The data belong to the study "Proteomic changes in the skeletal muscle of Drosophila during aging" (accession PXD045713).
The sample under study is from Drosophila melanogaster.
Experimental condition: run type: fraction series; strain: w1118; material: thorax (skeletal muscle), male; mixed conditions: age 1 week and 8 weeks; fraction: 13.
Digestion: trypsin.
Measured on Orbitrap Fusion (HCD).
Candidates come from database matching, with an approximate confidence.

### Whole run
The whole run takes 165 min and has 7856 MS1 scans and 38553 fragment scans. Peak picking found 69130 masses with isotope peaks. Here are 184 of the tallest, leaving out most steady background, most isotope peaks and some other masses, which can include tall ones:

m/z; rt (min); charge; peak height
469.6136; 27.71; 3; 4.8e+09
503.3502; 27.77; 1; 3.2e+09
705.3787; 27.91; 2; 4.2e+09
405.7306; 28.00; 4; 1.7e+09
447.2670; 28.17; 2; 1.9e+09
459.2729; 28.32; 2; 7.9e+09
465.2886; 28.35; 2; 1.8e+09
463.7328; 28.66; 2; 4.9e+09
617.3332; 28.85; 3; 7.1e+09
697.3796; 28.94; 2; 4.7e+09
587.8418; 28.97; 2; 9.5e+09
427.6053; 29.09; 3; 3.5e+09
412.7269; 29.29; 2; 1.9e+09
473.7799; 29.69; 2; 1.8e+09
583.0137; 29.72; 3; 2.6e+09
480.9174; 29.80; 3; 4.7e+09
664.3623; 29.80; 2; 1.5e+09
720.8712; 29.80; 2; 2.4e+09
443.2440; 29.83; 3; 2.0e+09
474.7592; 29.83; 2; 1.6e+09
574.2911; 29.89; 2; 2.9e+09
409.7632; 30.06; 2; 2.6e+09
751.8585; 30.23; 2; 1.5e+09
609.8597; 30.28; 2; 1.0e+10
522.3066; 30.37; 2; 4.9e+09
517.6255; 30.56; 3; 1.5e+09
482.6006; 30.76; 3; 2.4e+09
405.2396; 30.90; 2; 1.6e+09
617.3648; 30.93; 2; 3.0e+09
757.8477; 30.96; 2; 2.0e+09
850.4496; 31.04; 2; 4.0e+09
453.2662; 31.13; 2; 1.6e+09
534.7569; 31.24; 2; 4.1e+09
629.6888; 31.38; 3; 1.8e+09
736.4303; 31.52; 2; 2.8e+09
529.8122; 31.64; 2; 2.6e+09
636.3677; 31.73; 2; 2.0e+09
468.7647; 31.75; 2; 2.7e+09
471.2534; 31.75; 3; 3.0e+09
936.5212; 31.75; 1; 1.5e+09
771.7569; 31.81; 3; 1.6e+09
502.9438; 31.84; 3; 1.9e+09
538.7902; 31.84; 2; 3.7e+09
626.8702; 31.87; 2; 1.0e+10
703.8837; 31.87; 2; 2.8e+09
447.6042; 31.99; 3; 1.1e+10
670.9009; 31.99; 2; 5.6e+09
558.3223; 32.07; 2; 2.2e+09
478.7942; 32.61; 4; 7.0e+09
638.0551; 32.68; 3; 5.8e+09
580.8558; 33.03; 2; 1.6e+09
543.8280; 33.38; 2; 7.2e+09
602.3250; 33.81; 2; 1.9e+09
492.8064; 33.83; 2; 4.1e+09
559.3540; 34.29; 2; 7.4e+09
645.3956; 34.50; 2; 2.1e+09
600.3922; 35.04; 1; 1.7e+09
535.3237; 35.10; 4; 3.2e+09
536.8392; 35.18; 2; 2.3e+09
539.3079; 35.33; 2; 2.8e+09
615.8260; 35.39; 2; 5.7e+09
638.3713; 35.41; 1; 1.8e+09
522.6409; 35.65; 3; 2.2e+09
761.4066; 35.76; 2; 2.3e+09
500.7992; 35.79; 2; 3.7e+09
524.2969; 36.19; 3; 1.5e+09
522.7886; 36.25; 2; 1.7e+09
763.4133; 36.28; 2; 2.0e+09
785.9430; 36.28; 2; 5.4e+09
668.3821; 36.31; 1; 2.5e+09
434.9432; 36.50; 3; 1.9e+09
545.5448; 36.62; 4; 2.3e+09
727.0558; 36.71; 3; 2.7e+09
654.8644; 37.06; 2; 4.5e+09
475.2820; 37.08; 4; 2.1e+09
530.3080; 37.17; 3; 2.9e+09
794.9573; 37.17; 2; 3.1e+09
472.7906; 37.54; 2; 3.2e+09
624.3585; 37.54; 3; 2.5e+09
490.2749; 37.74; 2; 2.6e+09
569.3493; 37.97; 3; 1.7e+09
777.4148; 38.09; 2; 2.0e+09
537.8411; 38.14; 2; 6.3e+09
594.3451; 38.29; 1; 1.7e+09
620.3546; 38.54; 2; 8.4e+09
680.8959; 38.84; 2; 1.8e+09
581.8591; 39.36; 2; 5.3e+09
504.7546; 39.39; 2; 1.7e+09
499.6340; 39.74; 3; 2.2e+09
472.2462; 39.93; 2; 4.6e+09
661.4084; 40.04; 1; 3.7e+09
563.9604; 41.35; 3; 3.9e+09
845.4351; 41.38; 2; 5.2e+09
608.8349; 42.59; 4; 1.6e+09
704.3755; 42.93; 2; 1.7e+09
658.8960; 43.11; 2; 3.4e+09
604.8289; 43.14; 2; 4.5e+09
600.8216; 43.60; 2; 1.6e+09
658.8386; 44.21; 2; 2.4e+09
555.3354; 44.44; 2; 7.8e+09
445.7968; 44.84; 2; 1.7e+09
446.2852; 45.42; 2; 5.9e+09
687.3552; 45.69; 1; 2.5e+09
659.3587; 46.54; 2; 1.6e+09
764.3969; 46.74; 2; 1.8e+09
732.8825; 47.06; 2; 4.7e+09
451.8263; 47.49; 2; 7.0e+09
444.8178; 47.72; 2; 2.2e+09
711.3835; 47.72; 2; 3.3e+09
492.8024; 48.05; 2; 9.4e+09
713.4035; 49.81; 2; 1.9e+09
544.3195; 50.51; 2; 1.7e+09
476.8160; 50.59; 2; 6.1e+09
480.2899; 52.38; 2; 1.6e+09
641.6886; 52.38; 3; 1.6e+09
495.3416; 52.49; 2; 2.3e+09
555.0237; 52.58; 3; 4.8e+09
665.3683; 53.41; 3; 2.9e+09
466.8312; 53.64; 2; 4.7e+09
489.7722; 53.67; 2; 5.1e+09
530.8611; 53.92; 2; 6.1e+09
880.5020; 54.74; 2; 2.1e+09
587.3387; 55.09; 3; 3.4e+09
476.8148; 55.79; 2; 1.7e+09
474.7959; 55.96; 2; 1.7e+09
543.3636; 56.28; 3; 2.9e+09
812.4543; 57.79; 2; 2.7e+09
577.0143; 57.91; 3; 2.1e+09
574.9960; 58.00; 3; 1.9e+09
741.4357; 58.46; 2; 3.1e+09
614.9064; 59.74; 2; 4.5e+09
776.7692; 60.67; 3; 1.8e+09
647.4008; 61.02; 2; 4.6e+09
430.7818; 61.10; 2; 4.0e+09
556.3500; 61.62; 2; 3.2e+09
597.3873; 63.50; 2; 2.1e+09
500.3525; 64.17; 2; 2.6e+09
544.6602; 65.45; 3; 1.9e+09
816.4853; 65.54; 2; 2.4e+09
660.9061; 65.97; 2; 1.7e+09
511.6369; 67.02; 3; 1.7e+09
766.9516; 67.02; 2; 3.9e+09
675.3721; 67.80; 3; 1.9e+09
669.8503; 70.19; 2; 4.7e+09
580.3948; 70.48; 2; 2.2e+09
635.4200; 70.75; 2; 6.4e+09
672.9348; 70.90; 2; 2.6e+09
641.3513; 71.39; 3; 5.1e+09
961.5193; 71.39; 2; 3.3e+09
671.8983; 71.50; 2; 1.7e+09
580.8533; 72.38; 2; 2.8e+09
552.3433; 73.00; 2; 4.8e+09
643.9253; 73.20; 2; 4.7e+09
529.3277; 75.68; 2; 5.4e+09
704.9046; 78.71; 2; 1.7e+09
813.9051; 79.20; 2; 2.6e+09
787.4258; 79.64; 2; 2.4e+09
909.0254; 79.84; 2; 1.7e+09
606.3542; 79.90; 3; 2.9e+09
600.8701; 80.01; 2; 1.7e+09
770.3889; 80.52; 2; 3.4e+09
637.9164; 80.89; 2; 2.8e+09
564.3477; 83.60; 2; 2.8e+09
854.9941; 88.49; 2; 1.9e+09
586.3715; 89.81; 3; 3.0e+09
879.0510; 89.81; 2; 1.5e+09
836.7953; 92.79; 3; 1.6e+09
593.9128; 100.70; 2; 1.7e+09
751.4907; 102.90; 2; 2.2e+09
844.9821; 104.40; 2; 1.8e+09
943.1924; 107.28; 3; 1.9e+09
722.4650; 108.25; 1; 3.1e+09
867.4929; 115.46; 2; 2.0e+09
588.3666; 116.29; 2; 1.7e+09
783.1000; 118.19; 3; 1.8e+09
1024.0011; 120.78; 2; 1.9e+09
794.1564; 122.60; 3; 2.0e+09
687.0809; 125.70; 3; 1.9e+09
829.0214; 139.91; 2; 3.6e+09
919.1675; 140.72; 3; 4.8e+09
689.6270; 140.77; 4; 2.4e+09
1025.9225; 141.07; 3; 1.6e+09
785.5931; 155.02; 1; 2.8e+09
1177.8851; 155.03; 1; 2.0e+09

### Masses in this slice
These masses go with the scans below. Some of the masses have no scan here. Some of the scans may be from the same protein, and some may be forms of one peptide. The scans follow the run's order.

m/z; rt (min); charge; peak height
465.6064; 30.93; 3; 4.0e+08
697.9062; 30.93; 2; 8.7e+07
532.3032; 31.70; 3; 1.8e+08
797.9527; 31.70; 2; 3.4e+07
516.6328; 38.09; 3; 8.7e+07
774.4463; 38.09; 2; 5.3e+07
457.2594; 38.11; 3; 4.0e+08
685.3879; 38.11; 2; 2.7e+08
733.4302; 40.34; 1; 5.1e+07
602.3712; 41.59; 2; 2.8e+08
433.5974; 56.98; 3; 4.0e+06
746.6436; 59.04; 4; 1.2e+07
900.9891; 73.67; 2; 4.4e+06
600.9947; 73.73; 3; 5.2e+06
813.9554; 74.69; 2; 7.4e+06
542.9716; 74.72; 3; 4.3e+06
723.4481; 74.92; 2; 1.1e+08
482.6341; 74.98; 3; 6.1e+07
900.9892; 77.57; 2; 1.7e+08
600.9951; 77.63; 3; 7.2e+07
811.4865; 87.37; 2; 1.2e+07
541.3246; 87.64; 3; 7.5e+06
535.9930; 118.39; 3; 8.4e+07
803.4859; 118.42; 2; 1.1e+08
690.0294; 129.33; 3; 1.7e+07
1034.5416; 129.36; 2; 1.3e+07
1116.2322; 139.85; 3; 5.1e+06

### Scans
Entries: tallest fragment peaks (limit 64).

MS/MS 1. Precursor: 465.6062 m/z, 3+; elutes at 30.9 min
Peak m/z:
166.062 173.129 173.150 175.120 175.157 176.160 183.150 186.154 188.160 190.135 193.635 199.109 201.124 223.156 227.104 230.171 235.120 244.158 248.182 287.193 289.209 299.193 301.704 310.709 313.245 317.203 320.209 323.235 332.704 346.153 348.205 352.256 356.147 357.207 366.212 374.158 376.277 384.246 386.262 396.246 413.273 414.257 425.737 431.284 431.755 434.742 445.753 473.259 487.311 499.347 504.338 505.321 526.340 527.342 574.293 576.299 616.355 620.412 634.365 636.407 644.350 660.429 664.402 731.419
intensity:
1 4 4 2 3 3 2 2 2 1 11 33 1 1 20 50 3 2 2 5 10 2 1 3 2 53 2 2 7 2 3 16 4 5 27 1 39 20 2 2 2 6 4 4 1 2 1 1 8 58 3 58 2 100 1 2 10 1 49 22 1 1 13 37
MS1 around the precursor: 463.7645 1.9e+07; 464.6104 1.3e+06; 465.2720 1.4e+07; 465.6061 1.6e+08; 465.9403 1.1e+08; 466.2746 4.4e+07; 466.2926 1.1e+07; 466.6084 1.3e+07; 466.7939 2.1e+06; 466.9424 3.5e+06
Assignments: {"y1": 376.28, "y2": 505.32, "y3": 634.37, "y4": 731.42, "y4++": 366.21, "y5++": 434.74, "b1": 317.20, "b2": 414.26, "b3": 527.34, "b4": 664.40, "b4++": 332.70, "b6++": 445.75, "y2-H2O": 487.31, "y2-H2O++": 244.16, "y3-H2O": 616.36, "y4-H2O++": 357.21, "y5-H2O++": 425.74, "b2-H2O": 396.25, "a1": 289.21, "a2": 386.26, "a3": 499.35, "a4": 636.41, "int. PE-CO": 199.11, "int. PE": 227.10, "int. HP": 235.12, "int. PLH": 348.21, "int. PEE": 356.15, "tag ion": 230.17}
Best hit: (+229.16)-SPLHPEEK(+229.16), 99%

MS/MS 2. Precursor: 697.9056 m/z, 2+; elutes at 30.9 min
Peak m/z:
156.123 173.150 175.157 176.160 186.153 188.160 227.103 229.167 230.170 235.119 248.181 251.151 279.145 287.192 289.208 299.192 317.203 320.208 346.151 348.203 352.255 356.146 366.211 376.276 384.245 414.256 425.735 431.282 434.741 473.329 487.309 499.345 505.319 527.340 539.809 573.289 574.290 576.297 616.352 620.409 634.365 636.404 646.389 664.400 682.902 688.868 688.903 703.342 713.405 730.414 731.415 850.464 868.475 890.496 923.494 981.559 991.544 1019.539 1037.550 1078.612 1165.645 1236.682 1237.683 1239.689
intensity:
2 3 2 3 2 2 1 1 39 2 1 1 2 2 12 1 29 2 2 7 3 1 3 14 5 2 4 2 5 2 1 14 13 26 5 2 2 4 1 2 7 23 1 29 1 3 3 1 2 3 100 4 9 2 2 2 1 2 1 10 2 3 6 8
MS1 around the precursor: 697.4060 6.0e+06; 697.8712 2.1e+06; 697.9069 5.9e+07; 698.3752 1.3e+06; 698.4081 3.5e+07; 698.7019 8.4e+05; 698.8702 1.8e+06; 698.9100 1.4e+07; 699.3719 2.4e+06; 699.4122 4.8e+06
The same neutral mass as scan 1, at another charge and at about the same time. Shared peaks include scan 1's b3, b4, y1, y2, y3, y4, y4++ and y5++.
Assignments: {"y1": 376.28, "y2": 505.32, "y3": 634.37, "y4": 731.42, "y4++": 366.21, "y5": 868.48, "y5++": 434.74, "y6": 981.56, "y7": 1078.61, "y7++": 539.81, "b1": 317.20, "b2": 414.26, "b3": 527.34, "b4": 664.40, "b6": 890.50, "b7": 1019.54, "y2-H2O": 487.31, "y3-H2O": 616.35, "y4-H2O": 713.41, "y5-H2O": 850.46, "y5-H2O++": 425.74, "b4-H2O": 646.39, "a1": 289.21, "a3": 499.35, "a4": 636.40, "a7": 991.54, "parent-H2O++": 688.90, "int. PE": 227.10, "int. HP": 235.12, "int. LH": 251.15, "int. PLH": 348.20, "int. PEE": 356.15, "int. PLHPEE": 703.34, "tag ion": 230.17}
Best hit: (+229.16)-SPLHPEEK(+229.16), 99%

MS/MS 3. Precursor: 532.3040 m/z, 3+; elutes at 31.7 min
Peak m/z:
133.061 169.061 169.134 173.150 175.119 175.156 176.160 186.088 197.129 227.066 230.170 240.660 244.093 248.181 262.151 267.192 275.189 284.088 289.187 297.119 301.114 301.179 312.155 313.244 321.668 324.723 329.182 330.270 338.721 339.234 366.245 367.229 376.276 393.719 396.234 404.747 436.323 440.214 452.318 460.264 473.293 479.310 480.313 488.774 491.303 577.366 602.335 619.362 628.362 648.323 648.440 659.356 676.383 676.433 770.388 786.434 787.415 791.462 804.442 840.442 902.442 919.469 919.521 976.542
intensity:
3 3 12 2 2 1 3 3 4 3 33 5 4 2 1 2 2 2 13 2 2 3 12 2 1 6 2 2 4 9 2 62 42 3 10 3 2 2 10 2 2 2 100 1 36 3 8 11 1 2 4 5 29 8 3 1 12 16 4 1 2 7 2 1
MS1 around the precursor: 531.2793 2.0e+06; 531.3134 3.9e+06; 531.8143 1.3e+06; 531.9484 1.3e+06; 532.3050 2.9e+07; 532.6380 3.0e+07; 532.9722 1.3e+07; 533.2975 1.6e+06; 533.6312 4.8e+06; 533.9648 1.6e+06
Assignments: {"y1": 376.28, "y2": 491.30, "y3": 619.36, "y4": 676.38, "y5": 804.44, "y6": 919.47, "b1": 367.23, "b2": 480.31, "b2++": 240.66, "b3": 577.37, "b3++": 289.19, "b4": 676.43, "b4++": 338.72, "b5": 791.46, "b5++": 396.23, "b6": 919.52, "b6++": 460.26, "b7": 976.54, "b7++": 488.77, "y2-H2O": 473.29, "y3-NH3": 602.34, "y3-H2O++": 301.18, "y4-NH3": 659.36, "y5-H2O": 786.43, "y5-NH3": 787.42, "y5-H2O++": 393.72, "y6-NH3": 902.44, "a1": 339.23, "a2": 452.32, "a4": 648.44, "int. PV-CO": 169.13, "int. QG": 186.09, "int. PV": 197.13, "int. DQ": 244.09, "int. DQG": 301.11, "int. PVD": 312.16, "int. PVDQ": 440.21, "tag ion": 230.17}
Best hit: (+229.16)-HLPVDQGQDK(+229.16), 99%

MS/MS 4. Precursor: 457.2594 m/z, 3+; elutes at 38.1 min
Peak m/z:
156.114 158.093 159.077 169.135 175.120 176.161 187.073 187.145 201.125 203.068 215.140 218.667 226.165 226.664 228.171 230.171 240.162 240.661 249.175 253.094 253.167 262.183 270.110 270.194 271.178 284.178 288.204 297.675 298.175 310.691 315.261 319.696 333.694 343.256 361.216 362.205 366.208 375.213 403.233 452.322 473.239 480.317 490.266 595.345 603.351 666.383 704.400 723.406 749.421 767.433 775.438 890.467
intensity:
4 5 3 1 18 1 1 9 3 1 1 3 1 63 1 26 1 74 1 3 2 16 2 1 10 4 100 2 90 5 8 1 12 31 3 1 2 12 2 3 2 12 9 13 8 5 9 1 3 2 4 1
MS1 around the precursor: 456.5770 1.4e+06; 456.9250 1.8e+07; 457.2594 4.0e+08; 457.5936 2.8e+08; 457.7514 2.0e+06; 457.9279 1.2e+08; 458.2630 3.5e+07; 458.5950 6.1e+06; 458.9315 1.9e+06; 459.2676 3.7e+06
Assignments: {"y1": 175.12, "y2": 288.20, "y3": 403.23, "y4": 490.27, "y5": 603.35, "y6": 704.40, "y7": 775.44, "y8": 890.47, "b1": 343.26, "b2": 480.32, "b2++": 240.66, "b3": 595.35, "b3++": 298.18, "b4": 666.38, "b4++": 333.69, "b5": 767.43, "y1-NH3": 158.09, "y2-H2O": 270.19, "y2-NH3": 271.18, "y4-NH3": 473.24, "b5-H2O": 749.42, "b5-H2O++": 375.21, "a1": 315.26, "a2": 452.32, "int. DA-CO": 159.08, "int. DA": 187.07, "int. TI-CO": 187.15, "int. IS": 201.13, "int. SD": 203.07, "int. TI": 215.14, "int. HD": 253.09, "tag ion": 230.17}
Best hit: (+229.16)-IHDATISDLR, 99%

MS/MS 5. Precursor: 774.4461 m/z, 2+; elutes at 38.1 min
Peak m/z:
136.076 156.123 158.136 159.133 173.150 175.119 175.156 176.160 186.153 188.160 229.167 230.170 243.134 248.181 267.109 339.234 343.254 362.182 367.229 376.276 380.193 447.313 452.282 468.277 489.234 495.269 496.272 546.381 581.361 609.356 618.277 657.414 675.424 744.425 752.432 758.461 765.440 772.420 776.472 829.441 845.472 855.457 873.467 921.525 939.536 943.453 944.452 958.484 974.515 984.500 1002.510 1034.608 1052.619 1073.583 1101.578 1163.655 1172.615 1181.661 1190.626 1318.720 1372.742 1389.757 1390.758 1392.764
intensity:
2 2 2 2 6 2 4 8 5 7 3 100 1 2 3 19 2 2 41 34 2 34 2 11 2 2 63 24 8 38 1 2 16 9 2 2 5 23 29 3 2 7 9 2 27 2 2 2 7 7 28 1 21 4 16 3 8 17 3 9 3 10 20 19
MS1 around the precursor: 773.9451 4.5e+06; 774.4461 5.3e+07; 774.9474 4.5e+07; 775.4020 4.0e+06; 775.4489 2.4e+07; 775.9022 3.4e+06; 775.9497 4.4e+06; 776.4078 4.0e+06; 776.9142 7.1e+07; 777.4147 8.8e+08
Assignments: {"y1": 376.28, "y2": 447.31, "y3": 546.38, "y4": 675.42, "y5": 776.47, "y6": 939.54, "y7": 1052.62, "y8": 1181.66, "b1": 367.23, "b2": 496.27, "b3": 609.36, "b4": 772.42, "b5": 873.47, "b6": 1002.51, "b7": 1101.58, "b8": 1172.62, "y4-H2O": 657.41, "y5-H2O": 758.46, "y6-H2O": 921.53, "y7-H2O": 1034.61, "y8-H2O": 1163.66, "b5-H2O": 855.46, "b6-H2O": 984.50, "a1": 339.23, "a2": 468.28, "a3": 581.36, "a4": 744.43, "a5": 845.47, "a6": 974.52, "a7": 1073.58, "parent-H2O++": 765.44, "int. EL": 243.13, "immonium Y": 136.08, "tag ion": 230.17}
Best hit: (+229.16)-HELYTEVAK(+229.16), 99%

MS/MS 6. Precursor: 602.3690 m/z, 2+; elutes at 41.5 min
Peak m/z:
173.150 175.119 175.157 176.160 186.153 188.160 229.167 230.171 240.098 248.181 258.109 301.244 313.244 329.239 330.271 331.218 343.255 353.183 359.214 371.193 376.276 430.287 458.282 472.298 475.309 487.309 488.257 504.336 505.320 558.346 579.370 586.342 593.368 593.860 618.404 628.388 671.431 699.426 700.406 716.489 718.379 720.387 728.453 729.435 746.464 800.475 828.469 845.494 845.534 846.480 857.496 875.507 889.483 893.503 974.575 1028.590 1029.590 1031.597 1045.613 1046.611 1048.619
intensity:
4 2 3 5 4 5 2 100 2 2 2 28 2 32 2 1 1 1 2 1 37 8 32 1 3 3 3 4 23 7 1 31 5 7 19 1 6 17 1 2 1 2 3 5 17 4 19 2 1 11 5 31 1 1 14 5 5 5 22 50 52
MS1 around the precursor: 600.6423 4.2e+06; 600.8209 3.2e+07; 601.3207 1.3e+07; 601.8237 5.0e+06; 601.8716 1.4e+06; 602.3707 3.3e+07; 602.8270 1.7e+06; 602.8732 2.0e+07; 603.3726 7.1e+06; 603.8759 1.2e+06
Assignments: {"y1": 376.28, "y2": 505.32, "y3": 618.40, "y5": 746.46, "y6": 845.53, "b1": 359.21, "b2": 458.28, "b4": 586.34, "b5": 699.43, "b6": 828.47, "y2-H2O": 487.31, "y5-H2O": 728.45, "y5-NH3": 729.44, "a1": 331.22, "a2": 430.29, "a4": 558.35, "a5": 671.43, "a6": 800.48, "parent-H2O++": 593.37, "parent-NH3++": 593.86, "int. AGIE": 371.19, "tag ion": 230.17}
Best hit: (+229.16)-EVAGIEK(+229.16), 95%

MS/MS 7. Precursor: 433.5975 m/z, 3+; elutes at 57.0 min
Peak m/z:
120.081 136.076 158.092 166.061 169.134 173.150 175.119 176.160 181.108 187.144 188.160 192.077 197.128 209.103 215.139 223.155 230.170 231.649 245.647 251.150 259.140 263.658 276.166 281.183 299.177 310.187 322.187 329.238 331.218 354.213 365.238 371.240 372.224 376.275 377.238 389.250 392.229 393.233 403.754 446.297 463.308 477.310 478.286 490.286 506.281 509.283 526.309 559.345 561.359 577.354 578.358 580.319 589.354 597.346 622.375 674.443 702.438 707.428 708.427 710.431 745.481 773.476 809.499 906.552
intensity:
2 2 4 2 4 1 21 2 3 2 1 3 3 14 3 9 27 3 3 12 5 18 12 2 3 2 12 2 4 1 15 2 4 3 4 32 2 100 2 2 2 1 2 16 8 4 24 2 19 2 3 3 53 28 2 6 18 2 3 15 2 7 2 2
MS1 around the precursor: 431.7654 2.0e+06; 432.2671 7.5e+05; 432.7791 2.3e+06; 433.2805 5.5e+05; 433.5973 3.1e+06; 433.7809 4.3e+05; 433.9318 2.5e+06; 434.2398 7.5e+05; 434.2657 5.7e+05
Assignments: {"y1": 175.12, "y2": 276.17, "y3": 389.25, "y4": 526.31, "y4++": 263.66, "y5": 597.35, "y5++": 299.18, "y6": 710.43, "y7": 809.50, "y8": 906.55, "b1": 393.23, "b2": 490.29, "b3": 589.35, "b4": 702.44, "b5": 773.48, "y1-NH3": 158.09, "y2-NH3": 259.14, "y3-H2O": 371.24, "y3-NH3": 372.22, "y4-NH3": 509.28, "y5-NH3": 580.32, "a1": 365.24, "a3": 561.36, "a4": 674.44, "a5": 745.48, "int. PV-CO": 169.13, "int. AH-CO": 181.11, "int. LT-CO": 187.14, "int. PV": 197.13, "int. AH": 209.10, "int. LT": 215.14, "int. HL-CO": 223.16, "int. HL": 251.15, "int. LAH": 322.19, "immonium Y": 136.08, "tag ion": 230.17}
Best hit: (+229.16)-YPVLAHLTR, 99%

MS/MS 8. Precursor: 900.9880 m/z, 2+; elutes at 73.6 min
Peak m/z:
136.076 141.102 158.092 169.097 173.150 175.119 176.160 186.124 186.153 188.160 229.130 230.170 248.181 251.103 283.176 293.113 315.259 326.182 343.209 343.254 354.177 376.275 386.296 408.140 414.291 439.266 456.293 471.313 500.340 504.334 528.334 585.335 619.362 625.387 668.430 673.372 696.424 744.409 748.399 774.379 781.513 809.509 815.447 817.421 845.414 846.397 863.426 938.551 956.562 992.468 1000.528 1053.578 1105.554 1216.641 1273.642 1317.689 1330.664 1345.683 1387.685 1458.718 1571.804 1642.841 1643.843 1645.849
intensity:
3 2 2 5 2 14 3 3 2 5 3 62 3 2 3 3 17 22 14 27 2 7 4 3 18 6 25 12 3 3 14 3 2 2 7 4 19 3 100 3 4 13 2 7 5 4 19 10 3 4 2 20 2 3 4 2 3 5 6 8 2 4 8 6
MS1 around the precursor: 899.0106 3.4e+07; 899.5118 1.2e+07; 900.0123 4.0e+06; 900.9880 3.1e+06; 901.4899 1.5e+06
Assignments: {"y1": 175.12, "y3": 343.21, "y4": 456.29, "y5": 585.34, "y6": 748.40, "y7": 863.43, "y8": 992.47, "y9": 1105.55, "y11": 1273.64, "y12": 1330.66, "y13": 1387.69, "y14": 1458.72, "b1": 343.25, "b2": 414.29, "b3": 471.31, "b4": 528.33, "b5": 625.39, "b6": 696.42, "b7": 809.51, "b8": 938.55, "b9": 1053.58, "b10": 1216.64, "b11": 1345.68, "y1-NH3": 158.09, "y2-NH3": 229.13, "y3-NH3": 326.18, "y4-NH3": 439.27, "y7-H2O": 845.41, "y7-NH3": 846.40, "a1": 315.26, "a2": 386.30, "a4": 500.34, "a6": 668.43, "a7": 781.51, "a11": 1317.69, "int. PA-CO": 141.10, "int. PA": 169.10, "int. YE": 293.11, "int. EDY": 408.14, "immonium Y": 136.08, "tag ion": 230.17}
Best hit: (+229.16)-LAGGPAIEDYELPAR, 99%

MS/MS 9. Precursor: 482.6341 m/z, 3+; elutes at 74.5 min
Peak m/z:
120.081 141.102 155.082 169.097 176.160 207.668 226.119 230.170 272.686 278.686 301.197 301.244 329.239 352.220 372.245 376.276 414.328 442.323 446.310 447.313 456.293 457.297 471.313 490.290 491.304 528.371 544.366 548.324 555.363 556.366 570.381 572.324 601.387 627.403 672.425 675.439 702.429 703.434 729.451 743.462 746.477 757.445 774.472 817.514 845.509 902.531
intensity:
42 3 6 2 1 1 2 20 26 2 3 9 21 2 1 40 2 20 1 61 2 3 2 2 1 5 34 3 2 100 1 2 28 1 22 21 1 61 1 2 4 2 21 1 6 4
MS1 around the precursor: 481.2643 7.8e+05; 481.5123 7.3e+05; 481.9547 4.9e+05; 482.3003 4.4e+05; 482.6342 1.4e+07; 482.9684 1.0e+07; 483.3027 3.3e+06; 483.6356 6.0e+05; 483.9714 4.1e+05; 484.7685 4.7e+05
Assignments: {"y1": 376.28, "y2": 447.31, "y3": 544.37, "y3++": 272.69, "y4": 601.39, "y4++": 301.20, "y5": 672.43, "y6": 743.46, "b1": 329.24, "b2": 442.32, "b3": 556.37, "b4": 703.43, "b5": 774.47, "b6": 845.51, "b7": 902.53, "b5-NH3": 757.45, "a1": 301.24, "a2": 414.33, "a3": 528.37, "a4": 675.44, "a5": 746.48, "a6": 817.51, "int. PA-CO": 141.10, "int. GP": 155.08, "int. PA": 169.10, "int. AGP": 226.12, "immonium F": 120.08, "tag ion": 230.17}
Best hit: (+229.16)-VINFAAGPAK(+229.16), 99%

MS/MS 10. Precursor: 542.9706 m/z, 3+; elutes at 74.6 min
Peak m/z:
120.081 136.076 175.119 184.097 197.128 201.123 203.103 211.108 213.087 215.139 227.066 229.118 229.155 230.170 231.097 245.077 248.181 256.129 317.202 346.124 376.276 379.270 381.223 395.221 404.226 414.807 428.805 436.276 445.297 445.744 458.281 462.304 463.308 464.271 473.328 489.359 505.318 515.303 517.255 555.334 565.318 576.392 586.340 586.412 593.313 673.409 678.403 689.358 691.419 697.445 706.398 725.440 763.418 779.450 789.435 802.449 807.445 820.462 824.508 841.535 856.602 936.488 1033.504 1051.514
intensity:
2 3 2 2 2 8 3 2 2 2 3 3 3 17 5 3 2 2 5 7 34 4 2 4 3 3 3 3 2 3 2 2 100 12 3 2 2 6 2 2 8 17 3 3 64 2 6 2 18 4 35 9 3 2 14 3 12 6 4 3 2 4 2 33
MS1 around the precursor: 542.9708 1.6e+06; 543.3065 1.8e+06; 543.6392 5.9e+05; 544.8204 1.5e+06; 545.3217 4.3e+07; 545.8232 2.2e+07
Assignments: {"y1": 376.28, "y2": 463.31, "y3": 576.39, "y4": 691.42, "y5": 820.46, "b1": 317.20, "b2": 464.27, "b3": 593.31, "b4": 706.40, "b5": 807.45, "b6": 936.49, "b7": 1051.51, "y2-H2O": 445.30, "y4-H2O": 673.41, "y5-H2O": 802.45, "b5-H2O": 789.44, "b7-H2O": 1033.50, "a2": 436.28, "a3": 565.32, "a4": 678.40, "a5": 779.45, "int. LT-H2O": 197.13, "int. IS": 201.12, "int. TE-CO": 203.10, "int. TE-H2O": 213.09, "int. LT": 215.14, "int. ED-H2O": 227.07, "int. DI": 229.12, "int. TE": 231.10, "int. ED": 245.08, "int. TED": 346.12, "immonium F": 120.08, "tag ion": 230.17}
Best hit: (+229.16)-SFELTEDISK(+229.16), 99%

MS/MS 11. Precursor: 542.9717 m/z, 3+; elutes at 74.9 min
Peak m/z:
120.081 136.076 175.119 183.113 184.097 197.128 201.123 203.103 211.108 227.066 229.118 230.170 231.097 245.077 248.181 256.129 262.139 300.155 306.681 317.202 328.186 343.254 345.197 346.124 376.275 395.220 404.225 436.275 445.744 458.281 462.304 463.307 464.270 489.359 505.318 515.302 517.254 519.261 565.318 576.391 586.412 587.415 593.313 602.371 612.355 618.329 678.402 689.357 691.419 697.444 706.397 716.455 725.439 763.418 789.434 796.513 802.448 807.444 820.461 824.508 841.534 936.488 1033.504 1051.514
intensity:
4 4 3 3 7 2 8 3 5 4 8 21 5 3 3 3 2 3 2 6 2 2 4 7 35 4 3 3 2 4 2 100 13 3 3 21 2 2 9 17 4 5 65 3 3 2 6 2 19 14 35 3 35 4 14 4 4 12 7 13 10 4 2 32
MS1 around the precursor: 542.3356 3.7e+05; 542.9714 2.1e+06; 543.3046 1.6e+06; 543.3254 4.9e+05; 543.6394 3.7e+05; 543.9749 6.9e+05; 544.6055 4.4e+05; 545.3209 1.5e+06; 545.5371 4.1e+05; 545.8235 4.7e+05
The same precursor as scan 10 and at about the same time. The peaks in common include that scan's b5, b6, b7, y1, y2, y3, y4 and y5.
Assignments: {"y1": 376.28, "y2": 463.31, "y3": 576.39, "y4": 691.42, "y5": 820.46, "b1": 317.20, "b2": 464.27, "b3": 593.31, "b4": 706.40, "b5": 807.44, "b6": 936.49, "b7": 1051.51, "y5-H2O": 802.45, "b5-H2O": 789.43, "b7-H2O": 1033.50, "a2": 436.28, "a3": 565.32, "a4": 678.40, "int. IS-H2O": 183.11, "int. IS": 201.12, "int. TE-CO": 203.10, "int. ED-H2O": 227.07, "int. DI": 229.12, "int. TE": 231.10, "int. ED": 245.08, "int. TED": 346.12, "immonium F": 120.08, "tag ion": 230.17}
Best hit: (+229.16)-SFELTEDISK(+229.16), 99%

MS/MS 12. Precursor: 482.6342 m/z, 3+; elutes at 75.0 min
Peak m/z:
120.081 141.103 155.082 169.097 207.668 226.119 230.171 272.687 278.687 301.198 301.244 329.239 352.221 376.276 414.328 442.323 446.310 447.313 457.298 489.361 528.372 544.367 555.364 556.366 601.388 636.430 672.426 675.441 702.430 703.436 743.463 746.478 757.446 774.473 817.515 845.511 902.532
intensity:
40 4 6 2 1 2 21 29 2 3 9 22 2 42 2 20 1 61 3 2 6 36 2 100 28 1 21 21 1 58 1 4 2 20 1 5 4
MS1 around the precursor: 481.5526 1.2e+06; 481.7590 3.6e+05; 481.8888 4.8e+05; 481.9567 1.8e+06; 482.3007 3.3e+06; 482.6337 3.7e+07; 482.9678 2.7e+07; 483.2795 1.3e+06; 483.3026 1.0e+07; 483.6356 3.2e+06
The same precursor as scan 9. The peaks in common include scan 9's y1, y2, y3, y3++, y4, y4++, y5 and y6.
Assignments: {"y1": 376.28, "y2": 447.31, "y3": 544.37, "y3++": 272.69, "y4": 601.39, "y4++": 301.20, "y5": 672.43, "y6": 743.46, "b1": 329.24, "b2": 442.32, "b3": 556.37, "b4": 703.44, "b5": 774.47, "b6": 845.51, "b7": 902.53, "b5-NH3": 757.45, "a1": 301.24, "a2": 414.33, "a3": 528.37, "a4": 675.44, "a5": 746.48, "a6": 817.52, "int. PA-CO": 141.10, "int. GP": 155.08, "int. PA": 169.10, "int. AGP": 226.12, "immonium F": 120.08, "tag ion": 230.17}
Best hit: (+229.16)-VINFAAGPAK(+229.16), 99%

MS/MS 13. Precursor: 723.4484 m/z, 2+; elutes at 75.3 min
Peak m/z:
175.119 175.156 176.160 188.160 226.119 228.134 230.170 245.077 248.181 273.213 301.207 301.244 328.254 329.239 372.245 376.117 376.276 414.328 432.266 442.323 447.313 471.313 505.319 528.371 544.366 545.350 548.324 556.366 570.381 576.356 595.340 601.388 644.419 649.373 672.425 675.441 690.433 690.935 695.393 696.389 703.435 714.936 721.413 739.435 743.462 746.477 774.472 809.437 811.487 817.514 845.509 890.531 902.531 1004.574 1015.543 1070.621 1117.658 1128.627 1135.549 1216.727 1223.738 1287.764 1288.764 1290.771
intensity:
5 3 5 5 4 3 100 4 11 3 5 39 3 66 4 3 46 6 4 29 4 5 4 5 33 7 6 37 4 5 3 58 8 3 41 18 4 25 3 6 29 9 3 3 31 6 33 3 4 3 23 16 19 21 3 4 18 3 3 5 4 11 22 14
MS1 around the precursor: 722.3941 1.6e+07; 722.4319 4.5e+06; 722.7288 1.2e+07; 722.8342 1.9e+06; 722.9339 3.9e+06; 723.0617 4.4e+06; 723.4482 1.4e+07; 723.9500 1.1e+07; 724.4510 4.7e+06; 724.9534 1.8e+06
The same neutral mass as scan 12, at another charge and at about the same time. The peaks in common include scan 12's b6, b7, y1, y2, y3, y4, y5 and y6.
Assignments: {"y1": 376.28, "y2": 447.31, "y3": 544.37, "y4": 601.39, "y5": 672.43, "y6": 743.46, "y7": 890.53, "y8": 1004.57, "y9": 1117.66, "b1": 329.24, "b2": 442.32, "b3": 556.37, "b4": 703.44, "b5": 774.47, "b6": 845.51, "b7": 902.53, "b9": 1070.62, "a1": 301.24, "a2": 414.33, "a3": 528.37, "a4": 675.44, "a5": 746.48, "a6": 817.51, "parent-NH3++": 714.94, "int. AGP": 226.12, "int. IN": 228.13, "tag ion": 230.17}
Best hit: (+229.16)-VINFAAGPAK(+229.16), 99%

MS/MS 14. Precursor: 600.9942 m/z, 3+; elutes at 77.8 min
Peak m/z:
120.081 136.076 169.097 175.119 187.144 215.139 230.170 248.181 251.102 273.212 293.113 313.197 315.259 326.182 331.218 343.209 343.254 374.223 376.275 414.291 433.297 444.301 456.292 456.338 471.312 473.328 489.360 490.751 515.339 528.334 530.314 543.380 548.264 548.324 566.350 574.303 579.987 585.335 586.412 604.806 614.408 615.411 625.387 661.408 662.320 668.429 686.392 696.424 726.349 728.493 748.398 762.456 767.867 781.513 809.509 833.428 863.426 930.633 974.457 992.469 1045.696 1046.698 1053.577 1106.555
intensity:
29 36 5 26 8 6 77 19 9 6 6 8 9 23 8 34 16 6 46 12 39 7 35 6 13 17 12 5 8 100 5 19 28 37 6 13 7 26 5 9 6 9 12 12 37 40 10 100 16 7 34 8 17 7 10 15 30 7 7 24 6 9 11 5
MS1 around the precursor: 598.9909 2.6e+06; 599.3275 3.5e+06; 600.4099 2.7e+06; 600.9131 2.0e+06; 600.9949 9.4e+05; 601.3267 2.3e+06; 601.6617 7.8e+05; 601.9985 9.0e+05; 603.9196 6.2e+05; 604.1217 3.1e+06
Same neutral mass as scan 8, at another charge, but 4 min later. The peaks in common include that scan's b9, y1, y3, y4, y5, y6, y7 and y8.
Assignments: {"y1": 175.12, "y3": 343.21, "y4": 456.29, "y5": 585.34, "y6": 748.40, "y7": 863.43, "y8": 992.47, "b1": 343.25, "b2": 414.29, "b3": 471.31, "b4": 528.33, "b5": 625.39, "b6": 696.42, "b7": 809.51, "b9": 1053.58, "y3-NH3": 326.18, "y8-H2O": 974.46, "a1": 315.26, "a6": 668.43, "a7": 781.51, "int. PA": 169.10, "int. YE": 293.11, "immonium Y": 136.08, "tag ion": 230.17}
Best hit: (+229.16)-LAGGPAIEDYELPAR, 99%

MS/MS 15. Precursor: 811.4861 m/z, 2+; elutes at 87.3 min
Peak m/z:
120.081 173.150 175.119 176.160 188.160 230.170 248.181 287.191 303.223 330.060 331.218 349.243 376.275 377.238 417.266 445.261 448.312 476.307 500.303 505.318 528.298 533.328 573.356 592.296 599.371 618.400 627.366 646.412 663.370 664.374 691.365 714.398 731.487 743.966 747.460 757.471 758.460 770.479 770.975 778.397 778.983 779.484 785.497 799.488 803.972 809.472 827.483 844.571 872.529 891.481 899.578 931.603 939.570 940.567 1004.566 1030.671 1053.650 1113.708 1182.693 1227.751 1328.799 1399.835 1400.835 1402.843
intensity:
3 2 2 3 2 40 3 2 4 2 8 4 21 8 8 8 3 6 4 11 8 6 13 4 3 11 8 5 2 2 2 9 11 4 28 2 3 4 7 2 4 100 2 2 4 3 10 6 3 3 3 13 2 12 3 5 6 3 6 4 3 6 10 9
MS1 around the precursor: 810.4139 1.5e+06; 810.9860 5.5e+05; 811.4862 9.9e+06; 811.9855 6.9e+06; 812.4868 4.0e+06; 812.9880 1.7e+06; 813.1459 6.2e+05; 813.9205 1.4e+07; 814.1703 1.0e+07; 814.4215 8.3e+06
Assignments: {"y1": 376.28, "y2": 505.32, "y3": 618.40, "y4": 731.49, "y5": 844.57, "y6": 931.60, "y7": 1030.67, "b1": 331.22, "b2": 445.26, "b3": 592.30, "b4": 691.37, "b5": 778.40, "b6": 891.48, "b7": 1004.57, "y8-CH4SO": 1113.71, "y9-CH4SO": 1227.75, "b3-CH4SO": 528.30, "b4-CH4SO": 627.37, "b5-CH4SO": 714.40, "b6-CH4SO": 827.48, "b7-CH4SO": 940.57, "b8-CH4SO": 1053.65, "b9-CH4SO": 1182.69, "a1": 303.22, "a2": 417.27, "a4": 663.37, "parent-CH4SO++": 779.48, "tag ion": 230.17}
Best hit: (+229.16)-TNM(+15.99)VSLLLEK(+229.16), 99%

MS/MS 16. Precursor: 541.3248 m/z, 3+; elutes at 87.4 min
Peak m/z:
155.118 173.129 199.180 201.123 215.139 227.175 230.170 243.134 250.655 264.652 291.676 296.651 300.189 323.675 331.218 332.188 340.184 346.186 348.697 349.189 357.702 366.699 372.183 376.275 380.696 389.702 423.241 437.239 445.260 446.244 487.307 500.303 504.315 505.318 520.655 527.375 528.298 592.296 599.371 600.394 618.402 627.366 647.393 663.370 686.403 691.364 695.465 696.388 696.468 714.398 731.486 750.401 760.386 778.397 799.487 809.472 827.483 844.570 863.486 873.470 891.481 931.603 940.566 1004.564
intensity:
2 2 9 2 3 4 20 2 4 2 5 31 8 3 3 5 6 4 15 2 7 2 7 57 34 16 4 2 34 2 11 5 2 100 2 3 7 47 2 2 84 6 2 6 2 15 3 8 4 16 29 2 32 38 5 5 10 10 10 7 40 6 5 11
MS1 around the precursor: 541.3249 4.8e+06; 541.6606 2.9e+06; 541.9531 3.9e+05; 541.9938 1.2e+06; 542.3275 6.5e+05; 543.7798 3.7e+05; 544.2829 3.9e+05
The same neutral mass as scan 15, at another charge and at about the same time. Recurring here: scan 15's b6, b7, y1, y2, y3, y4, y5 and y6.
Assignments: {"y1": 376.28, "y2": 505.32, "y3": 618.40, "y4": 731.49, "y5": 844.57, "y6": 931.60, "b1": 331.22, "b2": 445.26, "b3": 592.30, "b4": 691.36, "b5": 778.40, "b6": 891.48, "b7": 1004.56, "y2-H2O": 487.31, "y3-H2O": 600.39, "b3-CH4SO": 528.30, "b4-CH4SO": 627.37, "b5-CH4SO": 714.40, "b5-H2O": 760.39, "b6-CH4SO": 827.48, "b6-H2O": 873.47, "b7-CH4SO": 940.57, "a4": 663.37, "a5": 750.40, "a6": 863.49, "int. SL-CO": 173.13, "int. LL-CO": 199.18, "int. SL": 201.12, "int. LE-CO": 215.14, "int. LL": 227.18, "int. LE": 243.13, "int. VSL": 300.19, "tag ion": 230.17}
Best hit: (+229.16)-TNM(+15.99)VSLLLEK(+229.16), 99%

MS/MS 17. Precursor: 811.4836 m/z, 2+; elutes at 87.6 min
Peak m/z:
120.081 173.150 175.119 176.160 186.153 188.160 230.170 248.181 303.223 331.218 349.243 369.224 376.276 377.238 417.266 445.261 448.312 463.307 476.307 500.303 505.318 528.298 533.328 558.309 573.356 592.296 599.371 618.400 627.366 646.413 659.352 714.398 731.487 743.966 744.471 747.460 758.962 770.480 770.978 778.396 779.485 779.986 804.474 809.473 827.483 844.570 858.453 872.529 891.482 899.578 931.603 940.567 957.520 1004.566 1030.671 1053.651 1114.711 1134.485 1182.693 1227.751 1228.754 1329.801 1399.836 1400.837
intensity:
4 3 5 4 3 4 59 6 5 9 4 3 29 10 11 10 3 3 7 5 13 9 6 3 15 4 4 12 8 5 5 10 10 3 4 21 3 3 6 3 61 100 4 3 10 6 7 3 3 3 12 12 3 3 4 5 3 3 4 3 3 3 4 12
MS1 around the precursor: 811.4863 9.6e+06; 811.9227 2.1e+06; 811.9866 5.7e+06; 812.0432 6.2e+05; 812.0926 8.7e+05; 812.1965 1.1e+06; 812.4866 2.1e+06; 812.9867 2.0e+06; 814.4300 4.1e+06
The same neutral mass as scan 16, in a different charge state and at about the same time. Shared peaks include that scan's b6, b7, y1, y2, y3, y4, y5 and y6.
Assignments: {"y1": 376.28, "y2": 505.32, "y3": 618.40, "y4": 731.49, "y5": 844.57, "y6": 931.60, "y7": 1030.67, "b1": 331.22, "b2": 445.26, "b3": 592.30, "b5": 778.40, "b6": 891.48, "b7": 1004.57, "y9-CH4SO": 1227.75, "b3-CH4SO": 528.30, "b4-CH4SO": 627.37, "b5-CH4SO": 714.40, "b6-CH4SO": 827.48, "b7-CH4SO": 940.57, "b8-CH4SO": 1053.65, "b9-CH4SO": 1182.69, "a1": 303.22, "a2": 417.27, "parent-CH4SO++": 779.49, "tag ion": 230.17, "parent-CH4SO++ 13C": 779.99, "y9-CH4SO 13C": 1228.75}
Best hit: (+229.16)-TNM(+15.99)VSLLLEK(+229.16), 99%

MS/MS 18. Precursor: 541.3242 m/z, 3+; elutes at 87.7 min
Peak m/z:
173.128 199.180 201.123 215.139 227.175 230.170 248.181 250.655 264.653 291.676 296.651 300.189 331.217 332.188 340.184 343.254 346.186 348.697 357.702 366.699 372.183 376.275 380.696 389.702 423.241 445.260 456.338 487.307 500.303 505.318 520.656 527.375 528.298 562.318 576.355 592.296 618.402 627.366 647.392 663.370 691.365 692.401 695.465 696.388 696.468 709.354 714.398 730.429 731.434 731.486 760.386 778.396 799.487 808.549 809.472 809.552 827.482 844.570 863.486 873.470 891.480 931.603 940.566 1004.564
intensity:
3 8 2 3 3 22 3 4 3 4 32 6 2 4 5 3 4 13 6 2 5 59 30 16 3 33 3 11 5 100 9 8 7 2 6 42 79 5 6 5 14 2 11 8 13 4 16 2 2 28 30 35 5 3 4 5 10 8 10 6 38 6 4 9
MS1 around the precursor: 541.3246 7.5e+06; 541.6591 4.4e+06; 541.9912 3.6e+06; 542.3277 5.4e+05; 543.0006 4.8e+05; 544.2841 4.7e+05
The same precursor as scan 16 and at about the same time. Recurring here: that scan's b6, b7, y1, y2, y3, y4, y5 and y6.
Assignments: {"y1": 376.28, "y2": 505.32, "y3": 618.40, "y4": 731.49, "y5": 844.57, "y6": 931.60, "b1": 331.22, "b2": 445.26, "b3": 592.30, "b4": 691.37, "b5": 778.40, "b6": 891.48, "b7": 1004.56, "y2-H2O": 487.31, "b3-CH4SO": 528.30, "b4-CH4SO": 627.37, "b5-CH4SO": 714.40, "b5-H2O": 760.39, "b6-CH4SO": 827.48, "b6-H2O": 873.47, "b7-CH4SO": 940.57, "a4": 663.37, "a6": 863.49, "int. SL-CO": 173.13, "int. LL-CO": 199.18, "int. SL": 201.12, "int. LL": 227.18, "int. VSL": 300.19, "tag ion": 230.17}
Best hit: (+229.16)-TNM(+15.99)VSLLLEK(+229.16), 99%

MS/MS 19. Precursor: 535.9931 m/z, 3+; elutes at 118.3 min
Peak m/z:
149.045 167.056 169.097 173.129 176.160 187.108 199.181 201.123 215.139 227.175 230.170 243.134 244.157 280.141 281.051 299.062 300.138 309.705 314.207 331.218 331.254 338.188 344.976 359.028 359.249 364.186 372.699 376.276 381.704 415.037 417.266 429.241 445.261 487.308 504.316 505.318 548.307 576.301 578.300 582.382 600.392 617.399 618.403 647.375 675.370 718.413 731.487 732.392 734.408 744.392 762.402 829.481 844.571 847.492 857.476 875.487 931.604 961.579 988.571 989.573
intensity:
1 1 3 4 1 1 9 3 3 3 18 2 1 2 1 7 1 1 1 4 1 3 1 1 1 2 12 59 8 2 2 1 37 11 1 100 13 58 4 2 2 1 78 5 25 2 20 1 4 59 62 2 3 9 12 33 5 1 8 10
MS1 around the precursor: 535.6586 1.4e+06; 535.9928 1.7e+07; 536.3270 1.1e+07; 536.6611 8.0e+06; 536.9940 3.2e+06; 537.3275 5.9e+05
Against scan 18, the neutral mass is about 15.99 Da lighter. The peaks in common include that scan's b1, b2, y1, y2, y3, y4, y5 and y6. Moved by the same mass: that scan's b3 to 576.30, b4 to 675.37, b5 to 762.40, b6 to 875.49, b7 to 988.57.
Assignments: {"y1": 376.28, "y2": 505.32, "y3": 618.40, "y3++": 309.71, "y4": 731.49, "y5": 844.57, "y6": 931.60, "b1": 331.22, "b2": 445.26, "b3": 576.30, "b4": 675.37, "b5": 762.40, "b6": 875.49, "b7": 988.57, "y1-NH3": 359.25, "y2-H2O": 487.31, "y2-H2O++": 244.16, "y3-H2O": 600.39, "b5-H2O": 744.39, "b6-H2O": 857.48, "a2": 417.27, "a3": 548.31, "a4": 647.38, "a5": 734.41, "a6": 847.49, "int. VS-H2O": 169.10, "int. SL-CO": 173.13, "int. VS": 187.11, "int. LL-CO": 199.18, "int. SL": 201.12, "int. LE-CO": 215.14, "int. LL": 227.18, "int. LE": 243.13, "int. SLL": 314.21, "tag ion": 230.17, "b7 13C": 989.57}
Best hit: (+229.16)-TNMVSLLLEK(+229.16), 99%

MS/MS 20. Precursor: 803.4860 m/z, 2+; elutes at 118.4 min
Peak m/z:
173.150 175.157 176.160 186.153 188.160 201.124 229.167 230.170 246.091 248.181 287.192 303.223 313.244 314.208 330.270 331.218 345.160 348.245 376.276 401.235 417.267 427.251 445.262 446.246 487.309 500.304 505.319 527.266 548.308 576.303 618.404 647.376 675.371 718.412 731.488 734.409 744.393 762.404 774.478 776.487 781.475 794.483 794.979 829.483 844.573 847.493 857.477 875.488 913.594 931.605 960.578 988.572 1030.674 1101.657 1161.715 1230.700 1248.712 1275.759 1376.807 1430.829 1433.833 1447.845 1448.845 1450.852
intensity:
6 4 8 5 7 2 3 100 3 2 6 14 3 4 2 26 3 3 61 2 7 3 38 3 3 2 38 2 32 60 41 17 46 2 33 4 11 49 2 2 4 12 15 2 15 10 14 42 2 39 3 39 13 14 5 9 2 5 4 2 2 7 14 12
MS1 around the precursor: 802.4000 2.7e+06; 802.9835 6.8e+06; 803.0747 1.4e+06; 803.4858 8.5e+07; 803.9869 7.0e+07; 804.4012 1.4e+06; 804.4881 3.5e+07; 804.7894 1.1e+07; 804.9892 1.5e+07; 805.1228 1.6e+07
The same neutral mass as scan 19, in a different charge state and at about the same time. The peaks in common include that scan's b6, b7, y1, y2, y3, y4, y5 and y6.
Assignments: {"y1": 376.28, "y2": 505.32, "y3": 618.40, "y4": 731.49, "y5": 844.57, "y6": 931.61, "y7": 1030.67, "y8": 1161.72, "y9": 1275.76, "b1": 331.22, "b2": 445.26, "b3": 576.30, "b4": 675.37, "b5": 762.40, "b6": 875.49, "b7": 988.57, "b8": 1101.66, "b9": 1230.70, "y2-H2O": 487.31, "y6-H2O": 913.59, "b2-H2O": 427.25, "b5-H2O": 744.39, "b6-H2O": 857.48, "a1": 303.22, "a2": 417.27, "a3": 548.31, "a4": 647.38, "a5": 734.41, "a6": 847.49, "a7": 960.58, "parent-H2O++": 794.48, "parent-NH3++": 794.98, "int. SL": 201.12, "int. NM": 246.09, "int. SLL": 314.21, "int. NMV": 345.16, "tag ion": 230.17}
Best hit: (+229.16)-TNMVSLLLEK(+229.16), 99%

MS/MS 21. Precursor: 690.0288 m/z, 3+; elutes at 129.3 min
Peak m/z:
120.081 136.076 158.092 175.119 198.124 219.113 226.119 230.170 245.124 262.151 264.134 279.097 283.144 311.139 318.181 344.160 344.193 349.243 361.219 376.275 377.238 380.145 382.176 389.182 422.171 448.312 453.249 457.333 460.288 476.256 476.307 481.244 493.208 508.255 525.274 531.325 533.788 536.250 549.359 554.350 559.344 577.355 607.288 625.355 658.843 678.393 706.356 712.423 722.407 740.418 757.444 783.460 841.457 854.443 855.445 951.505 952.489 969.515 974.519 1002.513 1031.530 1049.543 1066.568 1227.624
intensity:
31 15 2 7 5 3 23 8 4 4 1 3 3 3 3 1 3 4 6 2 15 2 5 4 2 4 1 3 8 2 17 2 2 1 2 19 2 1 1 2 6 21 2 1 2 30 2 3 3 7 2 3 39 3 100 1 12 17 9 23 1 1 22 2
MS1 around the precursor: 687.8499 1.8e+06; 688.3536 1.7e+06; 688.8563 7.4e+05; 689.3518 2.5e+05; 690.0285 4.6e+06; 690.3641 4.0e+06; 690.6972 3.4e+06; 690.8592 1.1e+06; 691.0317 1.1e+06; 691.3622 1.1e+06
Assignments: {"y1": 175.12, "y2": 262.15, "y3": 361.22, "y4": 460.29, "y5": 531.33, "y6": 678.39, "y7": 841.46, "y8": 969.52, "y9": 1066.57, "y9++": 533.79, "b1": 377.24, "b2": 476.31, "b3": 577.36, "b4": 740.42, "b5": 855.45, "b6": 1002.51, "b8": 1227.62, "y1-NH3": 158.09, "y2-NH3": 245.12, "y3-NH3": 344.19, "y8-H2O": 951.51, "y8-NH3": 952.49, "y8-H2O++": 476.26, "y9-NH3": 1049.54, "y9-NH3++": 525.27, "b3-H2O": 559.34, "b4-H2O": 722.41, "a1": 349.24, "a2": 448.31, "a3": 549.36, "a4": 712.42, "a6": 974.52, "int. PQ-CO": 198.12, "int. FA": 219.11, "int. PQ": 226.12, "int. YD": 279.10, "int. YF-CO": 283.14, "int. YF": 311.14, "int. FAV": 318.18, "int. TYD": 380.15, "int. YFA": 382.18, "int. PQY": 389.18, "int. YFAV": 481.24, "int. FPQY": 536.25, "int. PQYFA": 607.29, "int. PQYFAV": 706.36, "immonium F": 120.08, "immonium Y": 136.08, "tag ion": 230.17}
Best hit: (+229.16)-FVTYDFPQYFAVVSR, 99%

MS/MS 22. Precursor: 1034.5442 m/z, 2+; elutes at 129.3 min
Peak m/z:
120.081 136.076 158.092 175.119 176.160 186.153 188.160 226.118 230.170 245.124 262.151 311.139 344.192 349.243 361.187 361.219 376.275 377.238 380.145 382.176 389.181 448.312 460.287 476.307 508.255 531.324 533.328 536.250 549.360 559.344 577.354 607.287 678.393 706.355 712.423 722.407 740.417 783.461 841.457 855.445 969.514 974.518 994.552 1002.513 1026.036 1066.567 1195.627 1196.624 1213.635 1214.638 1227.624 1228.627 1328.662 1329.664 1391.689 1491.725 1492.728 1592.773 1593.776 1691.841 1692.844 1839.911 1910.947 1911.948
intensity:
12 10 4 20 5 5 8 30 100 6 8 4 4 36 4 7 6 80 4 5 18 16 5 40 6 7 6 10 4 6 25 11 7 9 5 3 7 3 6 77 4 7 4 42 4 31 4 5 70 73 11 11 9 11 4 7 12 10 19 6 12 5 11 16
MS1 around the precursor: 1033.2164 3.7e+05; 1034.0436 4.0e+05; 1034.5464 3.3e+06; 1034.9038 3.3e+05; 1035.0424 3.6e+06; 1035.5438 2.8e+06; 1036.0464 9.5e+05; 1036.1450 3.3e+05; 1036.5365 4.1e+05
Same neutral mass as scan 21, in a different charge state and at about the same time. Shared peaks include scan 21's y2, y3, y4, y5, y6, y7, y8 and y9.
Assignments: {"y1": 175.12, "y2": 262.15, "y3": 361.22, "y4": 460.29, "y5": 531.32, "y6": 678.39, "y7": 841.46, "y8": 969.51, "y9": 1066.57, "y10": 1213.64, "y11": 1328.66, "y12": 1491.73, "y13": 1592.77, "y14": 1691.84, "b1": 377.24, "b2": 476.31, "b3": 577.35, "b4": 740.42, "b5": 855.45, "b6": 1002.51, "b8": 1227.62, "y1-NH3": 158.09, "y2-NH3": 245.12, "y3-NH3": 344.19, "y10-H2O": 1195.63, "b3-H2O": 559.34, "b4-H2O": 722.41, "a1": 349.24, "a2": 448.31, "a3": 549.36, "a4": 712.42, "a6": 974.52, "parent-NH3++": 1026.04, "int. PQ": 226.12, "int. YF": 311.14, "int. TYD": 380.15, "int. YFA": 382.18, "int. PQY": 389.18, "int. FPQY": 536.25, "int. PQYFA": 607.29, "int. PQYFAV": 706.36, "immonium F": 120.08, "immonium Y": 136.08, "tag ion": 230.17, "y10-H2O 13C": 1196.62, "y10 13C": 1214.64, "b8 13C": 1228.63, "y11 13C": 1329.66, "y12 13C": 1492.73, "y13 13C": 1593.78, "y14 13C": 1692.84}
Best hit: (+229.16)-FVTYDFPQYFAVVSR, 99%

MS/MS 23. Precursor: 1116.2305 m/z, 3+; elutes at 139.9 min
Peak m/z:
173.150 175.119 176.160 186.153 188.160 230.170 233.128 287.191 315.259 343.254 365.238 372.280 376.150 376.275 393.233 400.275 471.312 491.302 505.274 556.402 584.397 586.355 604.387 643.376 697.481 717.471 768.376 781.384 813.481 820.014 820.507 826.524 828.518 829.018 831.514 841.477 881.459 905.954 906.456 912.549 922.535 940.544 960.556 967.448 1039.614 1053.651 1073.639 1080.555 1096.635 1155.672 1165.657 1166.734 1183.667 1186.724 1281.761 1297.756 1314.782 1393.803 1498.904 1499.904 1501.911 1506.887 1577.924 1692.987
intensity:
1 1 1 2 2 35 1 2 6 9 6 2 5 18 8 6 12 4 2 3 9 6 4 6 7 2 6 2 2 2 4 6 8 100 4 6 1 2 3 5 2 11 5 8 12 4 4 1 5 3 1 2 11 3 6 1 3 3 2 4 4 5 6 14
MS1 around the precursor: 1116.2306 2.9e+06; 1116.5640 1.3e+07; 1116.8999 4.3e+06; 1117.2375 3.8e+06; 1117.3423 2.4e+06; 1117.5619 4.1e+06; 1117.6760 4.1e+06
Assignments: {"y1": 175.12, "y5": 505.27, "y7": 781.38, "y9": 967.45, "y14++": 905.95, "b1": 393.23, "b4": 768.38, "b5": 881.46, "b8": 1080.56, "a1": 365.24, "tag ion": 230.17, "y14++ 13C": 906.46}
Best hit: (+229.16)-YPYDLAGAVLEDIK(+229.16)EEDGEFEVGSSR, 90%

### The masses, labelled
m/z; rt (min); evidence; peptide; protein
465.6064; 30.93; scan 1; (+229.16)-SPLHPEEK(+229.16); Ank2
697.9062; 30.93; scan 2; (+229.16)-SPLHPEEK(+229.16); Ank2
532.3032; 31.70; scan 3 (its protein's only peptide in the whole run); (+229.16)-HLPVDQGQDK(+229.16); Sec24CD (rests on one peptide)
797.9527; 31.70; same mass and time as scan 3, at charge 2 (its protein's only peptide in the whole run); (+229.16)-HLPVDQGQDK(+229.16); Sec24CD (rests on one peptide)
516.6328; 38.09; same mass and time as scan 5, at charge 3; (+229.16)-HELYTEVAK(+229.16); Ank2
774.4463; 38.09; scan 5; (+229.16)-HELYTEVAK(+229.16); Ank2
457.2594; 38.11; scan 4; (+229.16)-IHDATISDLR; Psat
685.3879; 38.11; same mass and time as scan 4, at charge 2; (+229.16)-IHDATISDLR; Psat
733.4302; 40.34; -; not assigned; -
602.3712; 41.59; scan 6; (+229.16)-EVAGIEK(+229.16); Ank2
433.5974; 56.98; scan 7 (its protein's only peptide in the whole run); (+229.16)-YPVLAHLTR; Cyp6a17 (or a close relative) (rests on one peptide)
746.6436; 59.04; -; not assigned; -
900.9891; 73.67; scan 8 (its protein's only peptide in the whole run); (+229.16)-LAGGPAIEDYELPAR; GM12693p (B7YZH7) (rests on one peptide)
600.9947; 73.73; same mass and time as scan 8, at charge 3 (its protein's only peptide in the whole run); (+229.16)-LAGGPAIEDYELPAR; GM12693p (B7YZH7) (rests on one peptide)
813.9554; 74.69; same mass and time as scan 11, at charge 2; (+229.16)-SFELTEDISK(+229.16); Ank2
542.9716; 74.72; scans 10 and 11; (+229.16)-SFELTEDISK(+229.16); Ank2
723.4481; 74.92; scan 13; (+229.16)-VINFAAGPAK(+229.16); Psat
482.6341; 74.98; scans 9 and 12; (+229.16)-VINFAAGPAK(+229.16); Psat
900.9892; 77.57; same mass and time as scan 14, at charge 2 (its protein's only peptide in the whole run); (+229.16)-LAGGPAIEDYELPAR; GM12693p (B7YZH7) (rests on one peptide)
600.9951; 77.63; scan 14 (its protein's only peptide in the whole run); (+229.16)-LAGGPAIEDYELPAR; GM12693p (B7YZH7) (rests on one peptide)
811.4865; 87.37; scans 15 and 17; (+229.16)-TNM(+15.99)VSLLLEK(+229.16); Ank2
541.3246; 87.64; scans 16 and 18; (+229.16)-TNM(+15.99)VSLLLEK(+229.16); Ank2
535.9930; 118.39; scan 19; (+229.16)-TNMVSLLLEK(+229.16); Ank2
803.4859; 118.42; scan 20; (+229.16)-TNMVSLLLEK(+229.16); Ank2
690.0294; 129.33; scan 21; (+229.16)-FVTYDFPQYFAVVSR; Ank2
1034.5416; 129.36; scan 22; (+229.16)-FVTYDFPQYFAVVSR; Ank2
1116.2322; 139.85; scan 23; (+229.16)-YPYDLAGAVLEDIK(+229.16)EEDGEFEVGSSR; Ank2

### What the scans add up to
- Scans 1, 2, 5, 6, 10, 11, 15, 16, 17, 18, 19, 20, 21, 22 and 23: 7 peptides of Ankyrin 2, isoform U (Ank2, M9MRX4). These scans cover residues 251-260, 1071-1085, 1290-1298, 2851-2857, 3087-3094, 12016-12025 and 13125-13150 of its 13559 residues.
- Scans 4, 9, 12 and 13: 2 peptides of Phosphoserine aminotransferase (Psat, Q9VAN0). These scans cover residues 2-11 and 47-56 of its 364 residues.